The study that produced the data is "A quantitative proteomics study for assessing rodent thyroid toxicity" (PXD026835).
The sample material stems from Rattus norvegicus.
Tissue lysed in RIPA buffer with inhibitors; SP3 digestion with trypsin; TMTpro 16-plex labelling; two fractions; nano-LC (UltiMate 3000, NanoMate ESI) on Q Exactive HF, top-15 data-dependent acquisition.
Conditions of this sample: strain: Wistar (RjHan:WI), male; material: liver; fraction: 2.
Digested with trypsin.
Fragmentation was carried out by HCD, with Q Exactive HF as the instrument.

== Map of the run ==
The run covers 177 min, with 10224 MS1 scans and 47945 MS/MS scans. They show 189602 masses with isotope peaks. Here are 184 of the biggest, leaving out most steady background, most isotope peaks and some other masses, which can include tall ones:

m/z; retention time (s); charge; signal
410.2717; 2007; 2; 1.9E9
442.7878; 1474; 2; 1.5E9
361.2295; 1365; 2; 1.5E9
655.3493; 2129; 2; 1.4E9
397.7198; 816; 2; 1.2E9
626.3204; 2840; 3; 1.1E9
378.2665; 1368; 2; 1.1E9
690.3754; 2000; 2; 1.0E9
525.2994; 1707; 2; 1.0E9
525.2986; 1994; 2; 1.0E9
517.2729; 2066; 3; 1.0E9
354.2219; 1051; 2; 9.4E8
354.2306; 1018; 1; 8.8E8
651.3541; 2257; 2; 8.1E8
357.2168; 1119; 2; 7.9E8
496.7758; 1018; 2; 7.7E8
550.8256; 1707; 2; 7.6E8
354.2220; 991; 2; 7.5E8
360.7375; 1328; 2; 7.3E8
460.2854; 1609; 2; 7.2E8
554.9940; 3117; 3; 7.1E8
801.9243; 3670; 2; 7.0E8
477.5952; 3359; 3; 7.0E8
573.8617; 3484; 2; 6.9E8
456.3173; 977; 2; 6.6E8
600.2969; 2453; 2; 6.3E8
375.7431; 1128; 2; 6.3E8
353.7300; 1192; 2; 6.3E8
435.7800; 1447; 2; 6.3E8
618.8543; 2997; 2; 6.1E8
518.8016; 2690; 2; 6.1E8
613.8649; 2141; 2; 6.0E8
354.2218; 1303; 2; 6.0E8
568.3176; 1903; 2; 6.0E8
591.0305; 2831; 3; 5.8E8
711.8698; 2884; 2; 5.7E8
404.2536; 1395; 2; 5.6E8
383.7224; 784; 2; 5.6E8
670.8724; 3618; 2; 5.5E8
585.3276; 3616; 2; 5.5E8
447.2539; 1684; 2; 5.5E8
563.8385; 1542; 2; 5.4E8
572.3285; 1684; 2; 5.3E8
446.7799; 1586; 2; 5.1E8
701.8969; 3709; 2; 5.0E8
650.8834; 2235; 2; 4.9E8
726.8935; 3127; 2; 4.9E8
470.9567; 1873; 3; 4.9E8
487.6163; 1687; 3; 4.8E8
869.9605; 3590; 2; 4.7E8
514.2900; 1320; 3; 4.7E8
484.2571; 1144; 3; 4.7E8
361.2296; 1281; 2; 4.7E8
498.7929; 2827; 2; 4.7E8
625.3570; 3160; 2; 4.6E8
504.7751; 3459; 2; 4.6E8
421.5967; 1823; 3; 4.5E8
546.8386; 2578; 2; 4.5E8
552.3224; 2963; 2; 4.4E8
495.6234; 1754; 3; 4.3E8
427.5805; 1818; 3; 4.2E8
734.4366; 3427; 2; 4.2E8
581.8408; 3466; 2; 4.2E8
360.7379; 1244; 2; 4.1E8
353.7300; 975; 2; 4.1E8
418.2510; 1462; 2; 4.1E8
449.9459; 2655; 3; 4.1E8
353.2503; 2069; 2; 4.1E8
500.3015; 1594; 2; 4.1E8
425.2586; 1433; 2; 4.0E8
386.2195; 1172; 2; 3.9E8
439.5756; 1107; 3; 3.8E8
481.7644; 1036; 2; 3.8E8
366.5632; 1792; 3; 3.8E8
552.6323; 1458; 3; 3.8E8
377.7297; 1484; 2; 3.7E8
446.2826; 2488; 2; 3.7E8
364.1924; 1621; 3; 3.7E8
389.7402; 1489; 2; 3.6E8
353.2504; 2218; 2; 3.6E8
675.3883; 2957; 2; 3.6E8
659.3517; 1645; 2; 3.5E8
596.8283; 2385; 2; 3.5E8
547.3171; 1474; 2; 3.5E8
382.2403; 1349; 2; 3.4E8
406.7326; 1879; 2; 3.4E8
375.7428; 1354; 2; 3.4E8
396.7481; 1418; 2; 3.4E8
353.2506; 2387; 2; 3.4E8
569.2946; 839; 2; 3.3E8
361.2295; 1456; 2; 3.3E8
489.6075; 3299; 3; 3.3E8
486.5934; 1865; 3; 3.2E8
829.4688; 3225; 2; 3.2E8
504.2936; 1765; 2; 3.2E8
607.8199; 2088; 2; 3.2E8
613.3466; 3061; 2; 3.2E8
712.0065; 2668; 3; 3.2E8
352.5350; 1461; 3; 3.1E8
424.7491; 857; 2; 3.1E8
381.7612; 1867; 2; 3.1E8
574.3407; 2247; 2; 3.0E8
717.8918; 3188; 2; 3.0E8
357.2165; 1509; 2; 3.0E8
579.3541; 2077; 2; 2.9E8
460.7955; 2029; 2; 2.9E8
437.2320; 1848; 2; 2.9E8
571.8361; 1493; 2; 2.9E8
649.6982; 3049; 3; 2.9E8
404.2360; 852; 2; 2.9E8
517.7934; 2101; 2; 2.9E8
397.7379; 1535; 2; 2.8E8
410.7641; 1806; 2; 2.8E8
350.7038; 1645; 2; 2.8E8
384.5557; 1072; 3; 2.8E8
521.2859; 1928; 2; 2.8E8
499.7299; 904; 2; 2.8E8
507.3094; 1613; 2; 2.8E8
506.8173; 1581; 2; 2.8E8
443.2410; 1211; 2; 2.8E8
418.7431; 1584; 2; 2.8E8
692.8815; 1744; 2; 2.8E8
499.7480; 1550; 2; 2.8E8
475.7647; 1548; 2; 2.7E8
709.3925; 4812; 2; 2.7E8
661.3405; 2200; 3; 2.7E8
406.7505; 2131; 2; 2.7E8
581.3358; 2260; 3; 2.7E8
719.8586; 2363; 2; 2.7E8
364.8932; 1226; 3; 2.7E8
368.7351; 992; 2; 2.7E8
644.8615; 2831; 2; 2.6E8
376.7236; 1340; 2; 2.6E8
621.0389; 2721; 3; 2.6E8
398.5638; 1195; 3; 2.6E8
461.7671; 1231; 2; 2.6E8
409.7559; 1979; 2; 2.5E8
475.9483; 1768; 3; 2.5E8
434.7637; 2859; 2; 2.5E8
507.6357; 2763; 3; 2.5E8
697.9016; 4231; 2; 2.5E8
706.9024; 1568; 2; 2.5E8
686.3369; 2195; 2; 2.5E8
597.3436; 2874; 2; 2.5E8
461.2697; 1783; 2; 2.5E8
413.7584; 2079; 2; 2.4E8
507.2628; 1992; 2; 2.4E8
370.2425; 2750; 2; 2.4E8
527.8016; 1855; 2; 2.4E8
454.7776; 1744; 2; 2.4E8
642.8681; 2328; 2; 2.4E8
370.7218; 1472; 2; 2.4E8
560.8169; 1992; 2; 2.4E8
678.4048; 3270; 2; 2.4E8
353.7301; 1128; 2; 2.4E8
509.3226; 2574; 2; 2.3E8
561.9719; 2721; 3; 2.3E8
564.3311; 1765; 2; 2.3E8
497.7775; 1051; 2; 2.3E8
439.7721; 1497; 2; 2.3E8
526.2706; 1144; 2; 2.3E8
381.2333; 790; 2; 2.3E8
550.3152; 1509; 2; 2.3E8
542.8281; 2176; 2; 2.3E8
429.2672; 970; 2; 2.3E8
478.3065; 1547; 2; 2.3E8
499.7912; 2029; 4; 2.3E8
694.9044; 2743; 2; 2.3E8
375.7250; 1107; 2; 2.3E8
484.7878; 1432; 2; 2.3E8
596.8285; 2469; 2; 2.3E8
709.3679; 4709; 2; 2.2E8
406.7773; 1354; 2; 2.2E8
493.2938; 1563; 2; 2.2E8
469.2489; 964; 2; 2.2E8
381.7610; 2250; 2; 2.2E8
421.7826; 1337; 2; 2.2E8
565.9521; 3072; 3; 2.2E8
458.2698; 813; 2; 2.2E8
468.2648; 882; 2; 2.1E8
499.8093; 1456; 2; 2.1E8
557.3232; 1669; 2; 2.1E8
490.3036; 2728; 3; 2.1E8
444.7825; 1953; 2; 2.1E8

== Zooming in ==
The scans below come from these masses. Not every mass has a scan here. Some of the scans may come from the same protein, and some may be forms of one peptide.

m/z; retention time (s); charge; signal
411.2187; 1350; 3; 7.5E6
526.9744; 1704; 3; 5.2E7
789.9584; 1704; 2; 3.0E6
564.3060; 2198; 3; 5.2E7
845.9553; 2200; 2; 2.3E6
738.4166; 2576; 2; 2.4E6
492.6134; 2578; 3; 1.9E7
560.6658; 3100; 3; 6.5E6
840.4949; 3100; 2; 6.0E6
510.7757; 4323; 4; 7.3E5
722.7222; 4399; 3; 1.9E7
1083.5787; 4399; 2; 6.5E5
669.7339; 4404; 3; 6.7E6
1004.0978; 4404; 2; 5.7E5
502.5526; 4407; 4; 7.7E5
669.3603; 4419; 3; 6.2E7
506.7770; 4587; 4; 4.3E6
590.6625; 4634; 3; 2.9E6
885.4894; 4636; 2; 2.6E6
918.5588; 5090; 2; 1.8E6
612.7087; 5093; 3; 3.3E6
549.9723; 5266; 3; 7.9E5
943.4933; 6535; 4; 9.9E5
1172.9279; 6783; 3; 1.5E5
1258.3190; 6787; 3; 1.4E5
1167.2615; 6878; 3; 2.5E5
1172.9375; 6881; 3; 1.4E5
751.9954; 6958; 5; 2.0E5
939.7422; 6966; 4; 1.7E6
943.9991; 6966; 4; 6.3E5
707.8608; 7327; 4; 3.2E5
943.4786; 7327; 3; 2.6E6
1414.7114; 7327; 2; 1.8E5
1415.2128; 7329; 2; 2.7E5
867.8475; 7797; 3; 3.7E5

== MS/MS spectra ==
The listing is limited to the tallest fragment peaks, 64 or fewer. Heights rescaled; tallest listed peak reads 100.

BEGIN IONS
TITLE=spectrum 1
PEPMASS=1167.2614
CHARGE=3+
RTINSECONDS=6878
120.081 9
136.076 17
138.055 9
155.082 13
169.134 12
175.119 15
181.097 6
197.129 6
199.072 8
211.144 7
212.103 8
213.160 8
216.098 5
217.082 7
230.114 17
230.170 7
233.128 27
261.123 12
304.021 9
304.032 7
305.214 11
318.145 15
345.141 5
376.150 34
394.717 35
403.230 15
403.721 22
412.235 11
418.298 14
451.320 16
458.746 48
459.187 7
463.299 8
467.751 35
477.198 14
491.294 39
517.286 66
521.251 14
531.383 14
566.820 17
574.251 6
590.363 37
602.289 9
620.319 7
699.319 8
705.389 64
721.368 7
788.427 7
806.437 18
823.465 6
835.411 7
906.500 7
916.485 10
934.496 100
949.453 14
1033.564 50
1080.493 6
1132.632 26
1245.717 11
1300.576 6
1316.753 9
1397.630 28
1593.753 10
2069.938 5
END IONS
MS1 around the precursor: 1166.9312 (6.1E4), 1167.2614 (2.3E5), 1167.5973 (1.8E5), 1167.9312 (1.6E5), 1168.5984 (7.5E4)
Ion assignments: 175.119 y1 +R; 521.251 y4 +NTM; 620.319 y5 +V; 721.368 y6 +T; 835.411 y7 +N; 949.453 y8 +N; 1080.493 y9 +M; 1300.576 y11 +GY; 1397.630 y12 +P; 699.319 y12 2+; 1593.753 y14 +PV; 2069.938 y18; 491.294 b1 +[+304.2071]-W; 590.363 b2 +V; 705.389 b3 +D; 806.437 b4 +T; 934.496 b5 +Q; 1033.564 b6 +V; 1132.632 b7 +V; 1245.717 b8 +L; 1316.753 b9 +A; 788.427 b4-H2O; 916.485 b5-H2O; 463.299 a1; 906.500 a5; 155.082 int(PG); 169.134 int(PV-CO); 197.129 int(PV); 199.072 int(DT-H2O); 211.144 int(LP); 212.103 int(TQ-H2O); 213.160 int(VL); 216.098 int(NT); 217.082 int(DT); 230.114 int(TQ); 233.128 int(PY-CO); 261.123 int(PY); 318.145 int(PGY); 345.141 int(DTQ); 376.150 int(PYD); 477.198 int(PYDT); 574.251 int(PYDTP); 136.076 Imm-Y; 305.214 intact tag
Proposed peptide: [+304.2071]-WVDTQVVLALPYDTPVPGYMNNTVNTMR isolated at M+1
Estimated confidence: 99%

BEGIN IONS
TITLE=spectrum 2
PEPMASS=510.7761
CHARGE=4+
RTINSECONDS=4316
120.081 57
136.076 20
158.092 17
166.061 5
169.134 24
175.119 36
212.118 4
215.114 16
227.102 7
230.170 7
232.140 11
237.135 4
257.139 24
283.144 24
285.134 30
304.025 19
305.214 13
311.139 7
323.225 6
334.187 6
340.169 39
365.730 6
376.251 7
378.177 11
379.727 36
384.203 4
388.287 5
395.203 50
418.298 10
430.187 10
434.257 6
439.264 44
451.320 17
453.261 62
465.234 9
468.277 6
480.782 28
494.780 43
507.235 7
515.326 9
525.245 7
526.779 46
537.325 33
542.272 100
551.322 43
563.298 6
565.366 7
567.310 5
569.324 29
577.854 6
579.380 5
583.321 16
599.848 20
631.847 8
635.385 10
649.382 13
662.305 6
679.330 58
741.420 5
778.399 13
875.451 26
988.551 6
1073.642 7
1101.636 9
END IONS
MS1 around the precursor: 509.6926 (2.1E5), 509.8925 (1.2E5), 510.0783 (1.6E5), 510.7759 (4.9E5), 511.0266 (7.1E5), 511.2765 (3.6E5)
Ion assignments: 175.119 y1 +R; 232.140 y2 +G; 395.203 y3 +Y; 542.272 y4 +F; 679.330 y5 +H; 340.169 y5 2+; 778.399 y6 +V; 875.451 y7 +P; 376.251 b1 +[+304.2071]-A; 379.727 b4 2+ +RPE; 453.261 b5 2+ +F; 526.779 b6 2+ +M[+15.9949]; 583.321 b7 2+ +L; 631.847 b8 2+ +P; 158.092 y1-NH3; 215.114 y2-NH3; 378.177 y3-NH3; 525.245 y4-NH3; 662.305 y5-NH3; 515.326 b2-NH3; 741.420 b4-NH3; 988.551 b6-CH4SO; 1101.636 b7-CH4SO; 227.102 int(PE); 237.135 int(VH); 257.139 int(HF-CO); 283.144 int(FY-CO); 285.134 int(HF); 311.139 int(FY); 334.187 int(PVH); 384.203 int(VHF); 120.081 Imm-F; 136.076 Imm-Y; 305.214 intact tag
Proposed peptide: [+304.2071]-ARPEFM[+15.9949]LPVHFYGR
Estimated confidence: 95%

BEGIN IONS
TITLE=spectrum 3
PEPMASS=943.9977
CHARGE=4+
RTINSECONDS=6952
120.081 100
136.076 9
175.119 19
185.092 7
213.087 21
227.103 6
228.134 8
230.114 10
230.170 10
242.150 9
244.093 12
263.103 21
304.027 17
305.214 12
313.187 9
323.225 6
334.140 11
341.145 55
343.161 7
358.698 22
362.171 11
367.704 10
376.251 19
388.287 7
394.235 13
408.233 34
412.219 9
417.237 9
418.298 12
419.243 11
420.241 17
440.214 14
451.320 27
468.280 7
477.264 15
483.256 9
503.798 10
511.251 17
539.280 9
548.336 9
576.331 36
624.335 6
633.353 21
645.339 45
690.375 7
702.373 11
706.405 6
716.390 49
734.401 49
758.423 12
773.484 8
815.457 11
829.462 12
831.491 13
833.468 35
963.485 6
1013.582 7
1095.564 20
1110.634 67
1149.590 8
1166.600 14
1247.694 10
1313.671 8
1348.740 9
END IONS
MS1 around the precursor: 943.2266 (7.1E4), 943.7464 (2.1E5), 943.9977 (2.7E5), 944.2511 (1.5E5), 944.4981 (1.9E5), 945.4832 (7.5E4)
Ion assignments: 175.119 y1 +R; 419.243 y3 +LM; 645.339 y5 +PE; 758.423 y6 +I; 829.462 y7 +A; 1013.582 y9 +AL; 1110.634 y10 +P; 1247.694 y11 +H; 1348.740 y12 +T; 420.241 b1 +[+304.2071]-D; 477.264 b2 +G; 576.331 b3 +V; 633.353 b4 +G; 734.401 b5 +T; 833.468 b6 +V; 1095.564 b8 +FD; 1166.600 b9 +A; 1313.671 b10 +F; 716.390 b5-H2O; 815.457 b6-H2O; 548.336 a3; 706.405 a5; 227.103 int(PE); 228.134 int(QV); 242.150 int(IQ); 244.093 int(DQ); 263.103 int(FD); 313.187 int(AIQ); 334.140 int(FDA); 343.161 int(DQV); 362.171 int(VFD); 120.081 Imm-F; 305.214 intact tag
Proposed peptide: [+304.2071]-DGVGTVFDAFP[+15.9949]DQVAIQLNDTHPALAIPELMR isolated at M+2
Estimated confidence: 85%
Lower-ranked matches: something else (15%)

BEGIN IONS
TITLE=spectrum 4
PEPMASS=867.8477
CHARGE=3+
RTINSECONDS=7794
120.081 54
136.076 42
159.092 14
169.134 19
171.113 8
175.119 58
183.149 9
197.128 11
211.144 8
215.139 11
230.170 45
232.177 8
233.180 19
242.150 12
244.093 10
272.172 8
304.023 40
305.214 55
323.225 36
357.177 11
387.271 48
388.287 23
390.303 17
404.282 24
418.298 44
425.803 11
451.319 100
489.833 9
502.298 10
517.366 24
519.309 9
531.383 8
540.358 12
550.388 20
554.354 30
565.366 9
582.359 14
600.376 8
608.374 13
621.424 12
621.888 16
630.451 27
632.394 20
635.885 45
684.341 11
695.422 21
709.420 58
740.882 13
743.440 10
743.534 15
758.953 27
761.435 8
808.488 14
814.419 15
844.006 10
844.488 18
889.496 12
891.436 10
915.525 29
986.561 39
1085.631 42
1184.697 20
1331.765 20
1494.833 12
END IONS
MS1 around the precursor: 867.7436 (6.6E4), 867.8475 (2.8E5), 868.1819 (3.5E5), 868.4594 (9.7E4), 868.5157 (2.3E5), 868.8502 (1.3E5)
Ion assignments: 175.119 y1 +R; 387.271 y3 +VI; 502.298 y4 +D; 743.440 y6 +LQ; 844.488 y7 +T; 915.525 y8 +A; 986.561 y9 +A; 1085.631 y10 +V; 1184.697 y11 +V; 1331.765 y12 +F; 1494.833 y13 +Y; 418.298 b1 +[+304.2071]-L; 425.803 b2 2+ +K[+304.2071]; 489.833 b3 2+ +Q; 554.354 b4 2+ +E; 635.885 b5 2+ +Y; 709.420 b6 2+ +F; 758.953 b7 2+ +V; 808.488 b8 2+ +V; 844.006 b9 2+ +A; 390.303 a1; 171.113 int(VA); 197.128 int(TL-H2O); 215.139 int(TL); 242.150 int(LQ); 244.093 int(QD); 357.177 int(LQD); 120.081 Imm-F; 136.076 Imm-Y; 305.214 intact tag
Proposed peptide: [+304.2071]-LK[+304.2071]QEYFVVAATLQDVIR
Estimated confidence: 99%

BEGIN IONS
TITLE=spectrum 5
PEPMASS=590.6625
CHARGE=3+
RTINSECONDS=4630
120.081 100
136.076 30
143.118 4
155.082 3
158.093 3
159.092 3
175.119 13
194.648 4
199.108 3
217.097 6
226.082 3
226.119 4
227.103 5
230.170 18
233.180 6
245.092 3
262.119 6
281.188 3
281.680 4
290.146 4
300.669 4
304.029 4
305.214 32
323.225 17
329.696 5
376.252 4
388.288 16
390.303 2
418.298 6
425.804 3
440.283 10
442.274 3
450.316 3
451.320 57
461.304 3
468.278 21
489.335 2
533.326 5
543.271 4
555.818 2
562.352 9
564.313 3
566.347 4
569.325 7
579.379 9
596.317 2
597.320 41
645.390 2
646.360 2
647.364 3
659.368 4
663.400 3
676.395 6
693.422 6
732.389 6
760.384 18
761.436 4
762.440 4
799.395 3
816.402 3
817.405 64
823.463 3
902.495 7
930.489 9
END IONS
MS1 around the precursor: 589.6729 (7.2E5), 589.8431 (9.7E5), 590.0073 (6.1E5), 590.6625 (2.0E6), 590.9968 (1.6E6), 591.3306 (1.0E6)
Ion assignments: 451.320 y1 +K[+304.2071]; 579.379 y2 +Q; 693.422 y3 +N; 468.278 b1 +[+304.2071]-Y; 597.320 b2 +E; 760.384 b3 +Y; 817.405 b4 +G; 930.489 b5 +I; 562.352 y2-NH3; 281.680 y2-NH3 2+; 676.395 y3-NH3; 823.463 y4-NH3; 799.395 b4-H2O; 440.283 a1; 569.325 a2; 732.389 a3; 902.495 a5; 262.119 int(FN); 120.081 Imm-F; 136.076 Imm-Y; 305.214 intact tag
Proposed peptide: [+304.2071]-YEYGIFNQK[+304.2071]
Estimated confidence: 99%

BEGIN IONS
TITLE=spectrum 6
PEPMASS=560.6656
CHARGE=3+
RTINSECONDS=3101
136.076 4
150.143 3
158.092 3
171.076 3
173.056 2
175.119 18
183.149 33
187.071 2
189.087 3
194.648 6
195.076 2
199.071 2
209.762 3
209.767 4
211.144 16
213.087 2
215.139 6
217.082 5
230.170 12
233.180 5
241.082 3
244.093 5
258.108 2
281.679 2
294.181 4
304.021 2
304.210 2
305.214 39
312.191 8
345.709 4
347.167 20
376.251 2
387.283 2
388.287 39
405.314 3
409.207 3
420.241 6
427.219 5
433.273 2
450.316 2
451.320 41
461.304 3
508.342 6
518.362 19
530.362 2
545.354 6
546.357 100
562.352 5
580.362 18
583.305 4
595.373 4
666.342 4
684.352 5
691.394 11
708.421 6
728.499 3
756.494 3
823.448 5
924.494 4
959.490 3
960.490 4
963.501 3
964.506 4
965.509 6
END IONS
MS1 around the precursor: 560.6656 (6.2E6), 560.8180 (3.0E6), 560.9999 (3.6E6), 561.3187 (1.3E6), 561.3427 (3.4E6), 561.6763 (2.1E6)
Ion assignments: 451.320 y1 +K[+304.2071]; 580.362 y2 +E; 708.421 y3 +Q; 823.448 y4 +D; 924.494 y5 +T; 546.357 b2 +[+42.0106]-AK[+304.2071]; 756.494 b4 +PL; 562.352 y2-H2O; 281.679 y2-H2O 2+; 691.394 y3-NH3; 345.709 y3-H2O 2+; 518.362 a2; 728.499 a4; 294.181 int(PLT-H2O); 312.191 int(PLT); 427.219 int(PLTD); 305.214 intact tag
Proposed peptide: [+42.0106]-AK[+304.2071]PLTDQEK[+304.2071]
Estimated confidence: 99%

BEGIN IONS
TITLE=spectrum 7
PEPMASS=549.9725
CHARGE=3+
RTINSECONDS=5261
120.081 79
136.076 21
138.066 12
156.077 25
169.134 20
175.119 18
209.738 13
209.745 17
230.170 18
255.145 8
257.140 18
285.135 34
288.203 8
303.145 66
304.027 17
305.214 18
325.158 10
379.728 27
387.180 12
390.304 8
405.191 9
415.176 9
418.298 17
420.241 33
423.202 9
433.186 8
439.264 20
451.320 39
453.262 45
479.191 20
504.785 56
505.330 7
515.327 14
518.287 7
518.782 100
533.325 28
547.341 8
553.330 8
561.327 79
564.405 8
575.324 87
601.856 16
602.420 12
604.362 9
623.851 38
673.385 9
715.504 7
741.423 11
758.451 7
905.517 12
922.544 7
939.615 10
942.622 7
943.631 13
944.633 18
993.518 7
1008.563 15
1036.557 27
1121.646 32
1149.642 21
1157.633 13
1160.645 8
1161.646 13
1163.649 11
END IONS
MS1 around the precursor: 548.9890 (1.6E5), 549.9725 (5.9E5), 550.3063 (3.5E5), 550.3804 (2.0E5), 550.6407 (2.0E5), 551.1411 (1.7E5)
Ion assignments: 303.145 y2 +HF; 758.451 b4; 379.728 b4 2+; 905.517 b5 +F; 453.262 b5 2+; 1036.557 b6 +M; 518.782 b6 2+; 1149.642 b7 +L; 575.324 b7 2+; 623.851 b8 2+ +P; 673.385 b9 2+ +V; 285.135 y2-H2O; 515.327 b2-NH3; 741.423 b4-NH3; 1008.563 a6; 1121.646 a7; 120.081 Imm-F; 305.214 intact tag
Proposed peptide: [+304.2071]-ARPEFMLPVHF
Estimated confidence: 98%

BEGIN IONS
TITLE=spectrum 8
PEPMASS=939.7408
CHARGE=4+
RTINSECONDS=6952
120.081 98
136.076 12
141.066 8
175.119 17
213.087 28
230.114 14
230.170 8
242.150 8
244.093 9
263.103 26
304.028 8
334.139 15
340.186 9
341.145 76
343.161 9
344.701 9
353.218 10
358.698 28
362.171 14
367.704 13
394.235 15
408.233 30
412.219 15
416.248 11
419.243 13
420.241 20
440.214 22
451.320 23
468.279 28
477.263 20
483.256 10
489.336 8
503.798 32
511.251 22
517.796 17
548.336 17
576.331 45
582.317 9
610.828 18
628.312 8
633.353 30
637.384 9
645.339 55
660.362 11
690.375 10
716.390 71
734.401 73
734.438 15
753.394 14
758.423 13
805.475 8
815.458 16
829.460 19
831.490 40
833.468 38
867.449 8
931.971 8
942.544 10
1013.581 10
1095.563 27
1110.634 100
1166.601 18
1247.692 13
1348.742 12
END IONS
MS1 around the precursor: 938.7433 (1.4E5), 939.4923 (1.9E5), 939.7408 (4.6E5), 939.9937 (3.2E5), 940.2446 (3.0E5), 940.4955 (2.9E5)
Ion assignments: 175.119 y1 +R; 419.243 y3 +LM; 645.339 y5 +PE; 758.423 y6 +I; 829.460 y7 +A; 942.544 y8 +L; 1013.581 y9 +A; 1110.634 y10 +P; 1247.692 y11 +H; 1348.742 y12 +T; 420.241 b1 +[+304.2071]-D; 477.263 b2 +G; 576.331 b3 +V; 633.353 b4 +G; 734.401 b5 +T; 833.468 b6 +V; 1095.563 b8 +FD; 1166.601 b9 +A; 628.312 y5-NH3; 716.390 b5-H2O; 815.458 b6-H2O; 548.336 a3; 805.475 a6; 213.087 int(PD); 242.150 int(IQ); 244.093 int(DQ); 263.103 int(FD); 334.139 int(FDA); 340.186 int(IPE); 341.145 int(PDQ); 343.161 int(DQV); 353.218 int(PALA); 362.171 int(VFD); 440.214 int(PDQV); 511.251 int(PDQVA); 120.081 Imm-F
Proposed peptide: [+304.2071]-DGVGTVFDAFPDQVAIQLNDTHPALAIPELMR isolated at M+1
Estimated confidence: 90%

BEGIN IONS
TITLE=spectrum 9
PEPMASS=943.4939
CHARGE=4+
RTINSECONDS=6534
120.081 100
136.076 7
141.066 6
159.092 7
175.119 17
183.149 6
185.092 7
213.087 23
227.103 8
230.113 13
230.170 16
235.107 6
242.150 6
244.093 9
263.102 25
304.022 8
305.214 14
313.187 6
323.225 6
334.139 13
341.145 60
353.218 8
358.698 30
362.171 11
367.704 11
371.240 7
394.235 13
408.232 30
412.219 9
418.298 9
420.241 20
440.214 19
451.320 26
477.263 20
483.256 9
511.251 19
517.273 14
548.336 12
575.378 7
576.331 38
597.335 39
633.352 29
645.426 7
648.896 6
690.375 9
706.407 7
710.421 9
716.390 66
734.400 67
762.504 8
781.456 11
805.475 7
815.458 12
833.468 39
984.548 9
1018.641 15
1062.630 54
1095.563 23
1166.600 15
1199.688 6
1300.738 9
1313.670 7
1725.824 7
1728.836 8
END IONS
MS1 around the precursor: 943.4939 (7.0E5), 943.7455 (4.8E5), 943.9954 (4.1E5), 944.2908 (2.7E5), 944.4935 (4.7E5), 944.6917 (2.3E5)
Ion assignments: 175.119 y1 +R; 420.241 b1 +[+304.2071]-D; 477.263 b2 +G; 576.331 b3 +V; 633.352 b4 +G; 734.400 b5 +T; 833.468 b6 +V; 1095.563 b8 +FD; 1166.600 b9 +A; 1313.670 b10 +F; 371.240 y3-CH4SO; 597.335 y5-CH4SO; 710.421 y6-CH4SO; 781.456 y7-CH4SO; 1062.630 y10-CH4SO; 1199.688 y11-CH4SO; 1300.738 y12-CH4SO; 716.390 b5-H2O; 815.458 b6-H2O; 548.336 a3; 706.407 a5; 805.475 a6; 185.092 int(PD-CO); 213.087 int(PD); 227.103 int(PE); 235.107 int(FD-CO); 242.150 int(IQ); 244.093 int(DQ); 263.102 int(FD); 313.187 int(AIQ); 334.139 int(FDA); 341.145 int(PDQ); 353.218 int(PALA); 362.171 int(VFD); 440.214 int(PDQV); 511.251 int(PDQVA); 120.081 Imm-F; 305.214 intact tag
Proposed peptide: [+304.2071]-DGVGTVFDAFPDQVAIQLNDTHPALAIPELM[+15.9949]R
Estimated confidence: 90%

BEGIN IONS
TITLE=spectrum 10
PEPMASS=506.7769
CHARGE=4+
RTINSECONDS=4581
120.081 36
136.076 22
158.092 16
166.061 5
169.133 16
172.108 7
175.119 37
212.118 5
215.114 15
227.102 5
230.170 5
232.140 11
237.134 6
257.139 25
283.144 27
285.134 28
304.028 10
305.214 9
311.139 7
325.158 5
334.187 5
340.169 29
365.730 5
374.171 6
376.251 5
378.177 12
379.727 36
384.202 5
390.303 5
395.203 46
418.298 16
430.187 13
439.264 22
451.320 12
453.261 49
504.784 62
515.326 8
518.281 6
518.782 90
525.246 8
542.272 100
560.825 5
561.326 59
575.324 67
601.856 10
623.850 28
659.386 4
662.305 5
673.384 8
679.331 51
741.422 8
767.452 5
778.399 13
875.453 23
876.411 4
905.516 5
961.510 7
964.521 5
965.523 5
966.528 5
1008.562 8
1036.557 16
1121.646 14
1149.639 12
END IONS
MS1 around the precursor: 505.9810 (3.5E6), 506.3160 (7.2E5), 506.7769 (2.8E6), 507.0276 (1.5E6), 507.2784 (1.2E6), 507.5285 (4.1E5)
Relative to scan 2, the neutral mass is about 16.00 Da lighter. Recurring here: that scan's y1, y2, y3, y4, y5, y5 2+, y6 and y7. Shifted by that mass, divided by the ion's charge: that scan's b6 2+ to 518.782, b7 2+ to 575.324, b8 2+ to 623.850.
Ion assignments: 175.119 y1 +R; 232.140 y2 +G; 395.203 y3 +Y; 542.272 y4 +F; 679.331 y5 +H; 340.169 y5 2+; 778.399 y6 +V; 875.453 y7 +P; 376.251 b1 +[+304.2071]-A; 379.727 b4 2+ +RPE; 905.516 b5 +F; 453.261 b5 2+; 1036.557 b6 +M; 518.782 b6 2+; 1149.639 b7 +L; 575.324 b7 2+; 623.850 b8 2+ +P; 673.384 b9 2+ +V; 158.092 y1-NH3; 215.114 y2-NH3; 378.177 y3-NH3; 525.246 y4-NH3; 662.305 y5-NH3; 515.326 b2-NH3; 741.422 b4-NH3; 1008.562 a6; 1121.646 a7; 227.102 int(PE); 237.134 int(VH); 257.139 int(HF-CO); 283.144 int(FY-CO); 285.134 int(HF); 311.139 int(FY); 334.187 int(PVH); 374.171 int(PEF); 384.202 int(VHF); 120.081 Imm-F; 136.076 Imm-Y; 305.214 intact tag
Proposed peptide: [+304.2071]-ARPEFMLPVHFYGR
Estimated confidence: 99%

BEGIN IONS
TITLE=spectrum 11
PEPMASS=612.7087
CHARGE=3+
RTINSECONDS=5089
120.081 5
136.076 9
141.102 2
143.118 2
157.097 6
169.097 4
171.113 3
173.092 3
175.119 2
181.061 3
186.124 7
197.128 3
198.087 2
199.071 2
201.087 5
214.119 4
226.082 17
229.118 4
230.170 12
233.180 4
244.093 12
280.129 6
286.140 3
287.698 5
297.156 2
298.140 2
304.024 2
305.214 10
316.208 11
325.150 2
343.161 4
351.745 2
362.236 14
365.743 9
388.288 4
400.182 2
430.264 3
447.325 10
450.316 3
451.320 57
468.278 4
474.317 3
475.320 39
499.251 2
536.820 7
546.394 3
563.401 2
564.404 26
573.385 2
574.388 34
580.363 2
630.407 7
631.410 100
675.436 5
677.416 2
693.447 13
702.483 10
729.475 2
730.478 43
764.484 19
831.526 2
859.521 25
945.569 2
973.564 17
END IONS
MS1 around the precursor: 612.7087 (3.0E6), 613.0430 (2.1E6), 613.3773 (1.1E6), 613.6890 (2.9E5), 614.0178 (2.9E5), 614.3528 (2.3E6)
Ion assignments: 451.320 y1 +K[+304.2071]; 564.404 y2 +L; 693.447 y3 +E; 764.484 y4 +A; 362.236 b1 +[+304.2071]-G; 475.320 b2 +I; 574.388 b3 +V; 631.410 b4 +G; 730.478 b5 +V; 859.521 b6 +E; 973.564 b7 +N; 675.436 y3-H2O; 447.325 a2; 546.394 a3; 702.483 a5; 831.526 a6; 945.569 a7; 143.118 int(VA-CO); 157.097 int(VG); 171.113 int(VA); 173.092 int(AE-CO); 186.124 int(NV-CO); 201.087 int(AE); 214.119 int(NV); 226.082 int(EN-H2O); 229.118 int(VE); 244.093 int(EN); 286.140 int(GVE); 325.150 int(VEN-H2O); 343.161 int(VEN); 400.182 int(GVEN); 305.214 intact tag
Proposed peptide: [+304.2071]-GIVGVENVAELK[+304.2071]
Estimated confidence: 99%

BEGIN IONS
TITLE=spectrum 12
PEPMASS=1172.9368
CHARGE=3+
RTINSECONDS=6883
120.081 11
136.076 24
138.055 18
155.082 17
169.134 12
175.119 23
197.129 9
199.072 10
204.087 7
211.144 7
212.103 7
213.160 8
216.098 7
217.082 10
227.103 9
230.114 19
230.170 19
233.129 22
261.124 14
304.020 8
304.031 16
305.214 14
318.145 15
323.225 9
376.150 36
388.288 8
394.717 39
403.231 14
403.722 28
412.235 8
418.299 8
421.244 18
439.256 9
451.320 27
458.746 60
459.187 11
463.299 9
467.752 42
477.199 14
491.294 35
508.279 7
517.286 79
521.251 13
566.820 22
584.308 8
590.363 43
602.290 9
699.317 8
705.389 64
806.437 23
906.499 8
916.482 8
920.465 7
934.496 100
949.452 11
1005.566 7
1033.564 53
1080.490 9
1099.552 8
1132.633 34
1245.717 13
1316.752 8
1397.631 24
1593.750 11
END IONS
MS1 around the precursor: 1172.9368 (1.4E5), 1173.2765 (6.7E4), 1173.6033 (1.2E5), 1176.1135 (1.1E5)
Ion assignments: 175.119 y1 +R; 521.251 y4 +NTM; 949.452 y8; 1080.490 y9 +M; 1397.631 y12 +PGY; 699.317 y12 2+; 1593.750 y14 +PV; 491.294 b1 +[+304.2071]-W; 590.363 b2 +V; 705.389 b3 +D; 806.437 b4 +T; 934.496 b5 +Q; 1033.564 b6 +V; 1132.633 b7 +V; 1245.717 b8 +L; 1316.752 b9 +A; 916.482 b5-H2O; 463.299 a1; 906.499 a5; 1005.566 a6; 155.082 int(PG); 169.134 int(PV-CO); 197.129 int(PV); 199.072 int(DT-H2O); 212.103 int(TQ-H2O); 213.160 int(VL); 216.098 int(NT); 217.082 int(DT); 230.114 int(TQ); 318.145 int(PGY); 477.199 int(YDTP); 136.076 Imm-Y; 305.214 intact tag
Proposed peptide: [+304.2071]-WVDTQVVLALP[+15.9949]YDTPVPGYMNNTVNTMR isolated at M+2
Estimated confidence: 80%
Lower-ranked matches: [+304.2071]-WVDTQVVLALPYDTP[+15.9949]VPGYMNNTVNTMR isolated at M+2 (10%); something else (10%)
The peaks do not settle the modification site.

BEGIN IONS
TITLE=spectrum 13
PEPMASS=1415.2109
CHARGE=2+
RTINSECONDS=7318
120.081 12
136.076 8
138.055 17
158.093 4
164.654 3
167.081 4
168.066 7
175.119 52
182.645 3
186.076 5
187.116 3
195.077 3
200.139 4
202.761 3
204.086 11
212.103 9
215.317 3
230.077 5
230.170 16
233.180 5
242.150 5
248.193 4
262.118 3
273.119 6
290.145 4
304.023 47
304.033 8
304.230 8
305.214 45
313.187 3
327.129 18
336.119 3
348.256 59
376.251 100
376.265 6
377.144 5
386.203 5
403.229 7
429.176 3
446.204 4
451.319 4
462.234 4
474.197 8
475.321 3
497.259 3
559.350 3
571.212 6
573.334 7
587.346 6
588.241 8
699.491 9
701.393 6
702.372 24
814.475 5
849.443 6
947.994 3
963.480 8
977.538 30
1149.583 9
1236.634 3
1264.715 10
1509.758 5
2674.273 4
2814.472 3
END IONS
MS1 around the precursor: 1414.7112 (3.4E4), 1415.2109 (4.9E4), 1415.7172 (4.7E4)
Ion assignments: 175.119 y1 +R; 290.145 y2 +D; 403.229 y3 +L; 573.334 y5 +AV; 701.393 y6 +Q; 814.475 y7 +I; 977.538 y8 +Y; 1149.583 y10 +GD; 1509.758 y13 +FNV; 376.251 b1 +[+304.2071]-A; 587.346 b3 +PN; 702.372 b4 +D; 849.443 b5 +F; 963.480 b6 +N; 158.093 y1-NH3; 273.119 y2-NH3; 386.203 y3-NH3; 348.256 a1; 559.350 a3; 212.103 int(PN); 230.077 int(ND); 242.150 int(LQ); 262.118 int(FN); 313.187 int(IQA); 327.129 int(PND); 336.119 int(GDY); 377.144 int(NDF); 474.197 int(PNDF); 588.241 int(PNDFN); 120.081 Imm-F; 136.076 Imm-Y; 305.214 intact tag
Proposed peptide: [+304.2071]-APNDFNLQDFNVGDYIQAVLDR isolated at M+1
Estimated confidence: 95%

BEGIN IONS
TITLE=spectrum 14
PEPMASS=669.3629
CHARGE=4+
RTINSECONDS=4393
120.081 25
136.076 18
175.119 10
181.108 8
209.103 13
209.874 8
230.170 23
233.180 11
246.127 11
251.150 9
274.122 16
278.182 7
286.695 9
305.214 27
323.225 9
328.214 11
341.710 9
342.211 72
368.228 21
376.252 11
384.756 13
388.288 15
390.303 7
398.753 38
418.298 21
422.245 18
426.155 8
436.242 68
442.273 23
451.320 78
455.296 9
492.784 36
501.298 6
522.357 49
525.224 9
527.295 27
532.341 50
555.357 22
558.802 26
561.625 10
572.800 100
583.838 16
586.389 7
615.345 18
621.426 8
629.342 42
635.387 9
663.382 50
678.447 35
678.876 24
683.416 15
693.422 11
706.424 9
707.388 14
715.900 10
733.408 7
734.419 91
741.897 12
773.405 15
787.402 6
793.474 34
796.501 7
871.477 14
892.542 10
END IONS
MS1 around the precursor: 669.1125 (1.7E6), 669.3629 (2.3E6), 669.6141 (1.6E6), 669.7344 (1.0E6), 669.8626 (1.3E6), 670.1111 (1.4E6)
Ion assignments: 451.320 y1 +K[+304.2071]; 522.357 y2 +A; 621.426 y3 +V; 678.447 y4 +G; 793.474 y5 +N[+0.9840]; 892.542 y6 +V; 418.298 b1 +[+304.2071]-I; 532.341 b2 +N; 663.382 b3 +M; 734.419 b4 +A; 871.477 b5 +H; 436.242 b5 2+; 492.784 b6 2+ +L; 572.800 b7 2+ +C[+57.0215]; 629.342 b8 2+ +I; 678.876 b9 2+ +V; 707.388 b10 2+ +G; 787.402 b11 2+ +C[+57.0215]; 390.303 a1; 635.387 a3; 706.424 a4; 181.108 int(AH-CO); 209.103 int(AH); 246.127 int(LC[+57.0215]-CO); 251.150 int(HL); 274.122 int(LC[+57.0215]); 426.155 int(GC[+57.0215]HA); 305.214 intact tag
Proposed peptide: [+304.2071]-INMAHLC[+57.0215]IVGC[+57.0215]HAVN[+0.9840]GVAK[+304.2071] isolated at M+1
Estimated confidence: 90%

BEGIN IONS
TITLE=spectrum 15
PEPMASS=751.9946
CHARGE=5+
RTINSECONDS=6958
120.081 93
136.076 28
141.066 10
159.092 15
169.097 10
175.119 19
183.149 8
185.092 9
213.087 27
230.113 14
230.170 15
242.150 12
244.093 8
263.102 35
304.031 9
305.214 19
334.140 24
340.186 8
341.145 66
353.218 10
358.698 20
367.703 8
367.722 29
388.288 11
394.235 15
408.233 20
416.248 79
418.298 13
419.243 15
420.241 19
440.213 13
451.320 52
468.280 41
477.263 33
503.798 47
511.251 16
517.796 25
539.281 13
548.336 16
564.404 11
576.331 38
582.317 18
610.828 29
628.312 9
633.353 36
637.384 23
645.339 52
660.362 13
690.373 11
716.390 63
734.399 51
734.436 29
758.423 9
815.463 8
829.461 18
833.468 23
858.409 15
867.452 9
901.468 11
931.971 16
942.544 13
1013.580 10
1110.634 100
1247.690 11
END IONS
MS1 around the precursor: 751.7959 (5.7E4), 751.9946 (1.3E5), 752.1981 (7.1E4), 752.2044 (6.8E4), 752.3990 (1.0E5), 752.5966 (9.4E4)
Ion assignments: 175.119 y1 +R; 419.243 y3 +LM; 645.339 y5 +PE; 758.423 y6 +I; 829.461 y7 +A; 942.544 y8 +L; 1013.580 y9 +A; 1110.634 y10 +P; 1247.690 y11 +H; 420.241 b1 +[+304.2071]-D; 477.263 b2 +G; 576.331 b3 +V; 633.353 b4 +G; 734.399 b5 +T; 833.468 b6 +V; 628.312 y5-NH3; 901.468 y16-NH3 2+; 716.390 b5-H2O; 815.463 b6-H2O; 548.336 a3; 169.097 int(PA); 185.092 int(PD-CO); 213.087 int(PD); 242.150 int(IQ); 244.093 int(DQ); 263.102 int(FD); 334.140 int(FDA); 340.186 int(IPE); 341.145 int(PDQ); 353.218 int(PALA); 440.213 int(PDQV); 511.251 int(PDQVA); 120.081 Imm-F; 305.214 intact tag
Proposed peptide: [+304.2071]-DGVGTVFDAFPDQVAIQLNDTHPALAIPELMR isolated at M+1
Estimated confidence: 85%
Lower-ranked matches: something else (15%)

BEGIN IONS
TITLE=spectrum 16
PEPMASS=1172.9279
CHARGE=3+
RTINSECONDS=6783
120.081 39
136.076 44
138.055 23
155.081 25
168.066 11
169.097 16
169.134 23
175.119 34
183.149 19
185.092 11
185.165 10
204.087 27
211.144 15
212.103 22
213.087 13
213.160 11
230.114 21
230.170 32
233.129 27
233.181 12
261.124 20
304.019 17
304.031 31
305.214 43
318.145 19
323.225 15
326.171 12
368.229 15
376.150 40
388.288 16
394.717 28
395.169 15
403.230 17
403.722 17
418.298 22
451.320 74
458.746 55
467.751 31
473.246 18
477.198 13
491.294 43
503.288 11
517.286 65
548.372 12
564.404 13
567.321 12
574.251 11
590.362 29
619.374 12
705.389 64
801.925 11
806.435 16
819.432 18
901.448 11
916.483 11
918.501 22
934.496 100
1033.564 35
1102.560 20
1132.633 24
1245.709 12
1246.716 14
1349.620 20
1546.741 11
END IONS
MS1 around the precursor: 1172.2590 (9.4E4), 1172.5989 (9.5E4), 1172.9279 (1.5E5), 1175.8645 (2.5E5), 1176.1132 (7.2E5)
Ion assignments: 175.119 y1 +R; 491.294 b1 +[+304.2071]-W; 590.362 b2 +V; 705.389 b3 +D; 806.435 b4 +T; 934.496 b5 +Q; 1033.564 b6 +V; 1132.633 b7 +V; 1245.709 b8 +L; 1349.620 y12-CH4SO; 916.483 b5-H2O; 318.145 int(PGY); 376.150 int(PYD); 477.198 int(PYDT); 574.251 int(PYDTP); 136.076 Imm-Y; 305.214 intact tag; 1246.716 b8 iso1
Proposed peptide: [+304.2071]-WVDTQVVLALPYDTPVPGYM[+15.9949]NNTVNTMR isolated at M+2
Estimated confidence: 55%
Lower-ranked matches: [+304.2071]-WVDTQVVLALPYDTPVPGYMNNTVNTM[+15.9949]R isolated at M+2 (35%); something else (10%)
The peaks do not settle the modification site.

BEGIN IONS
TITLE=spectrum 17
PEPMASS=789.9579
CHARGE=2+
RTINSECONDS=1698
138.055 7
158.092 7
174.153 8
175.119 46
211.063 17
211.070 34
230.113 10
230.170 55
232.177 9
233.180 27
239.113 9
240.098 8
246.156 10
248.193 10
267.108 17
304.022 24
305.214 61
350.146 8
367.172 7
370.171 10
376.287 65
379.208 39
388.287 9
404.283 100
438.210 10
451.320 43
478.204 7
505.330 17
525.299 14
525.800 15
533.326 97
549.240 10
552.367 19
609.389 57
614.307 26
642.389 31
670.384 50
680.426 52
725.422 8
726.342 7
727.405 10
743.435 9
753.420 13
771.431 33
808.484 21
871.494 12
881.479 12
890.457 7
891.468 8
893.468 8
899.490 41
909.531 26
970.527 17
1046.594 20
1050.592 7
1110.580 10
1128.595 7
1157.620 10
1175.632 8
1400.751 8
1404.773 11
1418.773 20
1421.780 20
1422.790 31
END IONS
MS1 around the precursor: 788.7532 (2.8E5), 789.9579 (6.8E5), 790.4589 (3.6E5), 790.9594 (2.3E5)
Ion assignments: 451.320 y1 +K[+304.2071]; 552.367 y2 +T; 609.389 y3 +G; 680.426 y4 +A; 808.484 y5 +Q; 909.531 y6 +T; 1046.594 y7 +H; 1175.632 y8 +E; 404.283 b1 +[+304.2071]-V; 533.326 b2 +E; 670.384 b3 +H; 771.431 b4 +T; 899.490 b5 +Q; 970.527 b6 +A; 1128.595 b8 +GT; 1157.620 y8-H2O; 753.420 b4-H2O; 881.479 b5-H2O; 1110.580 b8-H2O; 376.287 a1; 505.330 a2; 642.389 a3; 743.435 a4; 871.494 a5; 230.113 int(TQ); 239.113 int(HT); 267.108 int(EH); 367.172 int(HTQ); 438.210 int(HTQA); 305.214 intact tag
Proposed peptide: [+304.2071]-VEHTQAGTK[+304.2071]
Estimated confidence: 99%

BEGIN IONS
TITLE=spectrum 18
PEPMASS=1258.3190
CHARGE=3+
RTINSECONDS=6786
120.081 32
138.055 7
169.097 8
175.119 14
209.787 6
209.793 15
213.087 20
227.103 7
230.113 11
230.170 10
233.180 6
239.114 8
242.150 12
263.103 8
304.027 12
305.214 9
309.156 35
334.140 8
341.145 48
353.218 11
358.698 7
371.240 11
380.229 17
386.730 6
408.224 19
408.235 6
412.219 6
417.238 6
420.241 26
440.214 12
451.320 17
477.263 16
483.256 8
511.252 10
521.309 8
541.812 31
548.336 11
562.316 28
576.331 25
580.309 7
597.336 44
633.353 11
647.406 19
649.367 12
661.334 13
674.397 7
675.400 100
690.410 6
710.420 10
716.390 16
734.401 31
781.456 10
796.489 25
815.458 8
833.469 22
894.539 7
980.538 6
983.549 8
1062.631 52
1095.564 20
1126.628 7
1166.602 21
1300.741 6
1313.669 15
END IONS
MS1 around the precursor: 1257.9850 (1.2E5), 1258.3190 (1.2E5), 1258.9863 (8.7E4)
Ion assignments: 175.119 y1 +R; 661.334 y5; 1126.628 y10; 420.241 b1 +[+304.2071]-D; 477.263 b2 +G; 576.331 b3 +V; 633.353 b4 +G; 734.401 b5 +T; 833.469 b6 +V; 980.538 b7 +F; 1095.564 b8 +D; 1166.602 b9 +A; 1313.669 b10 +F; 371.240 y3-CH4SO; 597.336 y5-CH4SO; 710.420 y6-CH4SO; 781.456 y7-CH4SO; 894.539 y8-CH4SO; 1062.631 y10-CH4SO; 1300.741 y12-CH4SO; 716.390 b5-H2O; 815.458 b6-H2O; 548.336 a3; 334.140 int(FDA); 341.145 int(PDQ); 353.218 int(PALA); 440.214 int(PDQV); 511.252 int(PDQVA); 120.081 Imm-F; 305.214 intact tag
Proposed peptide: [+304.2071]-DGVGTVFDAFPDQVAIQLNDTHPALAIPELM[+15.9949]R isolated at M+2
Estimated confidence: 85%
Lower-ranked matches: something else (15%)

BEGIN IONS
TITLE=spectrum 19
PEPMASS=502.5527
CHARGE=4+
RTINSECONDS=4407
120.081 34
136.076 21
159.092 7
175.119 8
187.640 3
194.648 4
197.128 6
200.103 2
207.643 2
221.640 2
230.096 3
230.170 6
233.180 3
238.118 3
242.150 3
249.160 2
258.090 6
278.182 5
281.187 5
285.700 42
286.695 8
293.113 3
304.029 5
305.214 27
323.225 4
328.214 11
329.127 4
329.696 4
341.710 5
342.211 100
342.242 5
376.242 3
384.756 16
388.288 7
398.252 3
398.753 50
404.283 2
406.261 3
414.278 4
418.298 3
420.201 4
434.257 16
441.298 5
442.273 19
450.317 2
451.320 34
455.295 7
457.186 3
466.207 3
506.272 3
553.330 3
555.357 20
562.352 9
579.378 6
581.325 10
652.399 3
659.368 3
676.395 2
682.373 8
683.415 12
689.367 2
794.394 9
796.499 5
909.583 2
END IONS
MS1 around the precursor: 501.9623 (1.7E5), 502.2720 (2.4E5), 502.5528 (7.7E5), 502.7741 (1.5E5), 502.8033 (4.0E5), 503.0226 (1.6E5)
Ion assignments: 451.320 y1 +K[+304.2071]; 579.378 y2 +Q; 442.273 b1 +[+304.2071]-H; 221.640 b1 2+; 555.357 b2 +L; 278.182 b2 2+; 683.415 b3 +Q; 342.211 b3 2+; 796.499 b4 +I; 398.753 b4 2+; 909.583 b5 +I; 455.295 b5 2+; 562.352 y2-NH3; 676.395 y3-NH3; 414.278 a1; 242.150 int(LQ); 293.113 int(YE); 136.076 Imm-Y; 305.214 intact tag
Proposed peptide: [+304.2071]-HLQIIYEINQK[+304.2071]
Estimated confidence: 99%

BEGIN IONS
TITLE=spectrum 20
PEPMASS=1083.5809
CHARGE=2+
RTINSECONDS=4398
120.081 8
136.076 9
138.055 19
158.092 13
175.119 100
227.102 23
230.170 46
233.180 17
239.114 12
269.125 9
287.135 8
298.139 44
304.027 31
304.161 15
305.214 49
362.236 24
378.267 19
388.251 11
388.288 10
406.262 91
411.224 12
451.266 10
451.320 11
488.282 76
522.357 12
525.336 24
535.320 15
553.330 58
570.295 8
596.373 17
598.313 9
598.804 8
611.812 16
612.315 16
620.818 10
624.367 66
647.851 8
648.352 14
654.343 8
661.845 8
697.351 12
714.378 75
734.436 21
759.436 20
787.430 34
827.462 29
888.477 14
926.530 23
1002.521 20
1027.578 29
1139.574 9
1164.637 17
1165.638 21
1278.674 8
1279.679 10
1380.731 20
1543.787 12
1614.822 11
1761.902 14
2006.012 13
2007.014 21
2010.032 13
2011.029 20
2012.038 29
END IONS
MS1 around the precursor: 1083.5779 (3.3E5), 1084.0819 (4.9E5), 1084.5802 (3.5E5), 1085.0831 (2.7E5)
Ion assignments: 175.119 y1 +R; 304.161 y2 +E; 488.282 y4 +AL; 714.378 y6 +PE; 827.462 y7 +L; 926.530 y8 +V; 1027.578 y9 +T; 1164.637 y10 +H; 1278.674 y11 +N; 406.262 b1 +[+304.2071]-T; 553.330 b2 +F; 624.367 b3 +A; 787.430 b4 +Y; 888.477 b5 +T; 1002.521 b6 +N; 1139.574 b7 +H; 620.818 b8 2+ +T; 158.092 y1-NH3; 287.135 y2-NH3; 697.351 y6-NH3; 535.320 b2-H2O; 611.812 b8-H2O 2+; 661.845 b9-NH3 2+; 378.267 a1; 525.336 a2; 596.373 a3; 759.436 a4; 227.102 int(PE); 239.114 int(HT); 298.139 int(PEA); 411.224 int(LPEA); 451.266 int(HTVL); 120.081 Imm-F; 136.076 Imm-Y; 305.214 intact tag; 612.315 b8-H2O 2+ iso1; 1165.638 y10 iso1; 1279.679 y11 iso1
Proposed peptide: [+304.2071]-TFAYTNHTVLPEALER
Estimated confidence: 99%

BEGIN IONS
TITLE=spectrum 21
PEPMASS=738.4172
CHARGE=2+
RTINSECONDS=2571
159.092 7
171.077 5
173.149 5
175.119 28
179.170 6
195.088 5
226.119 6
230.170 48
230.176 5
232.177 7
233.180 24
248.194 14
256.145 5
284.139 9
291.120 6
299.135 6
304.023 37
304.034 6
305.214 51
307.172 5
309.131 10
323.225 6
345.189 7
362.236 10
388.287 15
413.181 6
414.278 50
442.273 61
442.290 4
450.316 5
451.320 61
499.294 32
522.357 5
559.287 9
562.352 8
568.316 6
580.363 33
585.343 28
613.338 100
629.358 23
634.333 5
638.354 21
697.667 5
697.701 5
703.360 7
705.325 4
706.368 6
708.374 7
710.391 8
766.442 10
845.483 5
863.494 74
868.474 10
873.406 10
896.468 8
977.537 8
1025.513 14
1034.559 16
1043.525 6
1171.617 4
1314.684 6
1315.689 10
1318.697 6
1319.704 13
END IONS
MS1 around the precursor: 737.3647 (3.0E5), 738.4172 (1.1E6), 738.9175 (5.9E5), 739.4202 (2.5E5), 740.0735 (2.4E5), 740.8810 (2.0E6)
Ion assignments: 451.320 y1 +K[+304.2071]; 580.363 y2 +E; 766.442 y3 +W; 863.494 y4 +P; 977.537 y5 +N; 1034.559 y6 +G; 442.273 b1 +[+304.2071]-H; 499.294 b2 +G; 613.338 b3 +N; 710.391 b4 +P; 896.468 b5 +W; 1025.513 b6 +E; 562.352 y2-H2O; 845.483 y4-H2O; 414.278 a1; 585.343 a3; 868.474 a5; 256.145 int(PW-CO); 284.139 int(PW); 413.181 int(PWE); 159.092 Imm-W; 305.214 intact tag
Proposed peptide: [+304.2071]-HGNPWEK[+304.2071]
Estimated confidence: 99%

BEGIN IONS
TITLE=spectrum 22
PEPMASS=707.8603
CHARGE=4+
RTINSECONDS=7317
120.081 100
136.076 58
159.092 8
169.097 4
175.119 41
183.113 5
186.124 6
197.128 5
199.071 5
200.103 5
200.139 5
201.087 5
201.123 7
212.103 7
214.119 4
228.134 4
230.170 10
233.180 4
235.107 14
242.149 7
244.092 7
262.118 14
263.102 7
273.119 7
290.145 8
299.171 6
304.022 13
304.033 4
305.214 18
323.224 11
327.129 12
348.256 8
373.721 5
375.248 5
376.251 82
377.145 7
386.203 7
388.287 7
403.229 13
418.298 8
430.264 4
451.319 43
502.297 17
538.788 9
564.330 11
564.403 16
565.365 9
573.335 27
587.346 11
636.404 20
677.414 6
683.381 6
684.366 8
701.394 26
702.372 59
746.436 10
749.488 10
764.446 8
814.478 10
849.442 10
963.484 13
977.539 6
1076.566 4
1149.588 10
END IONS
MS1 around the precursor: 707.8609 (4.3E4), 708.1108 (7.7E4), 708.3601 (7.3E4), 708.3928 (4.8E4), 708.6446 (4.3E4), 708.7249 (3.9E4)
Ion assignments: 175.119 y1 +R; 290.145 y2 +D; 403.229 y3 +L; 502.297 y4 +V; 573.335 y5 +A; 701.394 y6 +Q; 814.478 y7 +I; 977.539 y8 +Y; 1149.588 y10 +GD; 376.251 b1 +[+304.2071]-A; 587.346 b3 +PN; 702.372 b4 +D; 849.442 b5 +F; 963.484 b6 +N; 1076.566 b7 +L; 273.119 y2-NH3; 386.203 y3-NH3; 683.381 y6-H2O; 684.366 b4-H2O; 348.256 a1; 186.124 int(NV-CO); 200.103 int(QA); 200.139 int(NL-CO); 212.103 int(PN); 214.119 int(NV); 228.134 int(NL); 235.107 int(DF-CO); 242.149 int(LQ); 244.092 int(QD); 262.118 int(FN); 263.102 int(DF); 299.171 int(QAV); 327.129 int(PND); 377.145 int(NDF); 120.081 Imm-F; 136.076 Imm-Y; 305.214 intact tag
Proposed peptide: [+304.2071]-APNDFNLQDFNVGDYIQAVLDR
Estimated confidence: 99%

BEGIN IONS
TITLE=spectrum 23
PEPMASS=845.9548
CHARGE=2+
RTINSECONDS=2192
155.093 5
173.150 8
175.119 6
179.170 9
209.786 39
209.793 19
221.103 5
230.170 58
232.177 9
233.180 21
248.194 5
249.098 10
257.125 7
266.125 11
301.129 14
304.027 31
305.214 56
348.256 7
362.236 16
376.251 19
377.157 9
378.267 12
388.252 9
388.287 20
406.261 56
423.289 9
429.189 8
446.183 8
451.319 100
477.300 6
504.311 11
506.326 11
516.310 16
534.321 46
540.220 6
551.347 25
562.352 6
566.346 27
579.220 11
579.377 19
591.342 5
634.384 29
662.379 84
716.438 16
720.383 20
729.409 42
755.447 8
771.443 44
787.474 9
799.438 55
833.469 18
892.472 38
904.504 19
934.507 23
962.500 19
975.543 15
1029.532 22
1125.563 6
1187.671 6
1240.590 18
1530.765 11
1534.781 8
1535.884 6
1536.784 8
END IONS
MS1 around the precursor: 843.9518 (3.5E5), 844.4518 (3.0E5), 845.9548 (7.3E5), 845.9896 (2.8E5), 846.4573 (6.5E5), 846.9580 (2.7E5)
Ion assignments: 451.319 y1 +K[+304.2071]; 566.346 y2 +D; 729.409 y3 +Y; 892.472 y4 +Y; 1029.532 y5 +H; 406.261 b1 +[+304.2071]-T; 534.321 b2 +Q; 662.379 b3 +Q; 799.438 b4 +H; 962.500 b5 +Y; 1125.563 b6 +Y; 1240.590 b7 +D; 516.310 b2-H2O; 378.267 a1; 506.326 a2; 634.384 a3; 771.443 a4; 934.507 a5; 257.125 int(QQ); 266.125 int(QH); 301.129 int(HY); 429.189 int(QHY); 579.220 int(HYYD); 305.214 intact tag
Proposed peptide: [+304.2071]-TQQHYYDK[+304.2071]
Estimated confidence: 99%

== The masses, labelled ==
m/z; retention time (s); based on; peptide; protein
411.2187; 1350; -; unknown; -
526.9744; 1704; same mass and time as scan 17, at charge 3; [+304.2071]-VEHTQAGTK[+304.2071]; Pygl
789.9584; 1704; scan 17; [+304.2071]-VEHTQAGTK[+304.2071]; Pygl
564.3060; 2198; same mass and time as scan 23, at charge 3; [+304.2071]-TQQHYYDK[+304.2071]; Pygl
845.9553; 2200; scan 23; [+304.2071]-TQQHYYDK[+304.2071]; Pygl
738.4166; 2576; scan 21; [+304.2071]-HGNPWEK[+304.2071]; Pygl
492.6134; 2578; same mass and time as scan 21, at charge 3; [+304.2071]-HGNPWEK[+304.2071]; Pygl
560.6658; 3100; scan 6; [+42.0106]-AK[+304.2071]PLTDQEK[+304.2071]; Pygl
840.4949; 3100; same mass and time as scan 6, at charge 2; [+42.0106]-AK[+304.2071]PLTDQEK[+304.2071]; Pygl
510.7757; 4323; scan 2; [+304.2071]-ARPEFM[+15.9949]LPVHFYGR; Pygl
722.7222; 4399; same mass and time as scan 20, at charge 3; [+304.2071]-TFAYTNHTVLPEALER; Pygl
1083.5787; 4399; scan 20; [+304.2071]-TFAYTNHTVLPEALER; Pygl
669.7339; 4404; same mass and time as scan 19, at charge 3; [+304.2071]-HLQIIYEINQK[+304.2071]; Pygl
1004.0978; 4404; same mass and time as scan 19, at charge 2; [+304.2071]-HLQIIYEINQK[+304.2071]; Pygl
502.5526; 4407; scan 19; [+304.2071]-HLQIIYEINQK[+304.2071]; Pygl
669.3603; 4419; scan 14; [+304.2071]-INMAHLC[+57.0215]IVGC[+57.0215]HAVN[+0.9840]GVAK[+304.2071] isolated at M+1; Pygl
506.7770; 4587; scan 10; [+304.2071]-ARPEFMLPVHFYGR; Pygl
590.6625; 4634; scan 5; [+304.2071]-YEYGIFNQK[+304.2071]; Pygl
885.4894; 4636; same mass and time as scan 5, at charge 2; [+304.2071]-YEYGIFNQK[+304.2071]; Pygl
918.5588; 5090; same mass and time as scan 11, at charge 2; [+304.2071]-GIVGVENVAELK[+304.2071]; Pygl
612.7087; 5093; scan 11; [+304.2071]-GIVGVENVAELK[+304.2071]; Pygl
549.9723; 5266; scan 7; [+304.2071]-ARPEFMLPVHF; Pygl
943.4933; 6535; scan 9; [+304.2071]-DGVGTVFDAFPDQVAIQLNDTHPALAIPELM[+15.9949]R; Pygl
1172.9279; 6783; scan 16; [+304.2071]-WVDTQVVLALPYDTPVPGYM[+15.9949]NNTVNTMR isolated at M+2 (site uncertain); Pygl
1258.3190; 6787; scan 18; [+304.2071]-DGVGTVFDAFPDQVAIQLNDTHPALAIPELM[+15.9949]R isolated at M+2; Pygl
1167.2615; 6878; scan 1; [+304.2071]-WVDTQVVLALPYDTPVPGYMNNTVNTMR isolated at M+1; Pygl
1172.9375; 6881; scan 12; [+304.2071]-WVDTQVVLALP[+15.9949]YDTPVPGYMNNTVNTMR isolated at M+2 (site uncertain); Pygl
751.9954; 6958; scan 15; [+304.2071]-DGVGTVFDAFPDQVAIQLNDTHPALAIPELMR isolated at M+1; Pygl
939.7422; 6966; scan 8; [+304.2071]-DGVGTVFDAFPDQVAIQLNDTHPALAIPELMR isolated at M+1; Pygl
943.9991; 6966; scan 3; [+304.2071]-DGVGTVFDAFP[+15.9949]DQVAIQLNDTHPALAIPELMR isolated at M+2; Pygl
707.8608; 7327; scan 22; [+304.2071]-APNDFNLQDFNVGDYIQAVLDR; Pygl
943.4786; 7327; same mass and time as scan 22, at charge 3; [+304.2071]-APNDFNLQDFNVGDYIQAVLDR; Pygl
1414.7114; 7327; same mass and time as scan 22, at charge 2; [+304.2071]-APNDFNLQDFNVGDYIQAVLDR; Pygl
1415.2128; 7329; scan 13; [+304.2071]-APNDFNLQDFNVGDYIQAVLDR isolated at M+1; Pygl
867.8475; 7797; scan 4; [+304.2071]-LK[+304.2071]QEYFVVAATLQDVIR; Pygl

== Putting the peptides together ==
- Scans 1, 2, 3, 4, 5, 6, 7, 8, 9, 10, 11, 12, 13, 14, 15, 16, 17, 18, 19, 20, 21, 22 and 23: 15 peptides of Glycogen phosphorylase, liver form (Pygl, P09811). These scans cover residues 2-10, 18-29, 71-78, 162-170, 186-243, 249-270, 294-310, 321-352, 372-387, 400-410 and 440-458 of its 850 residues.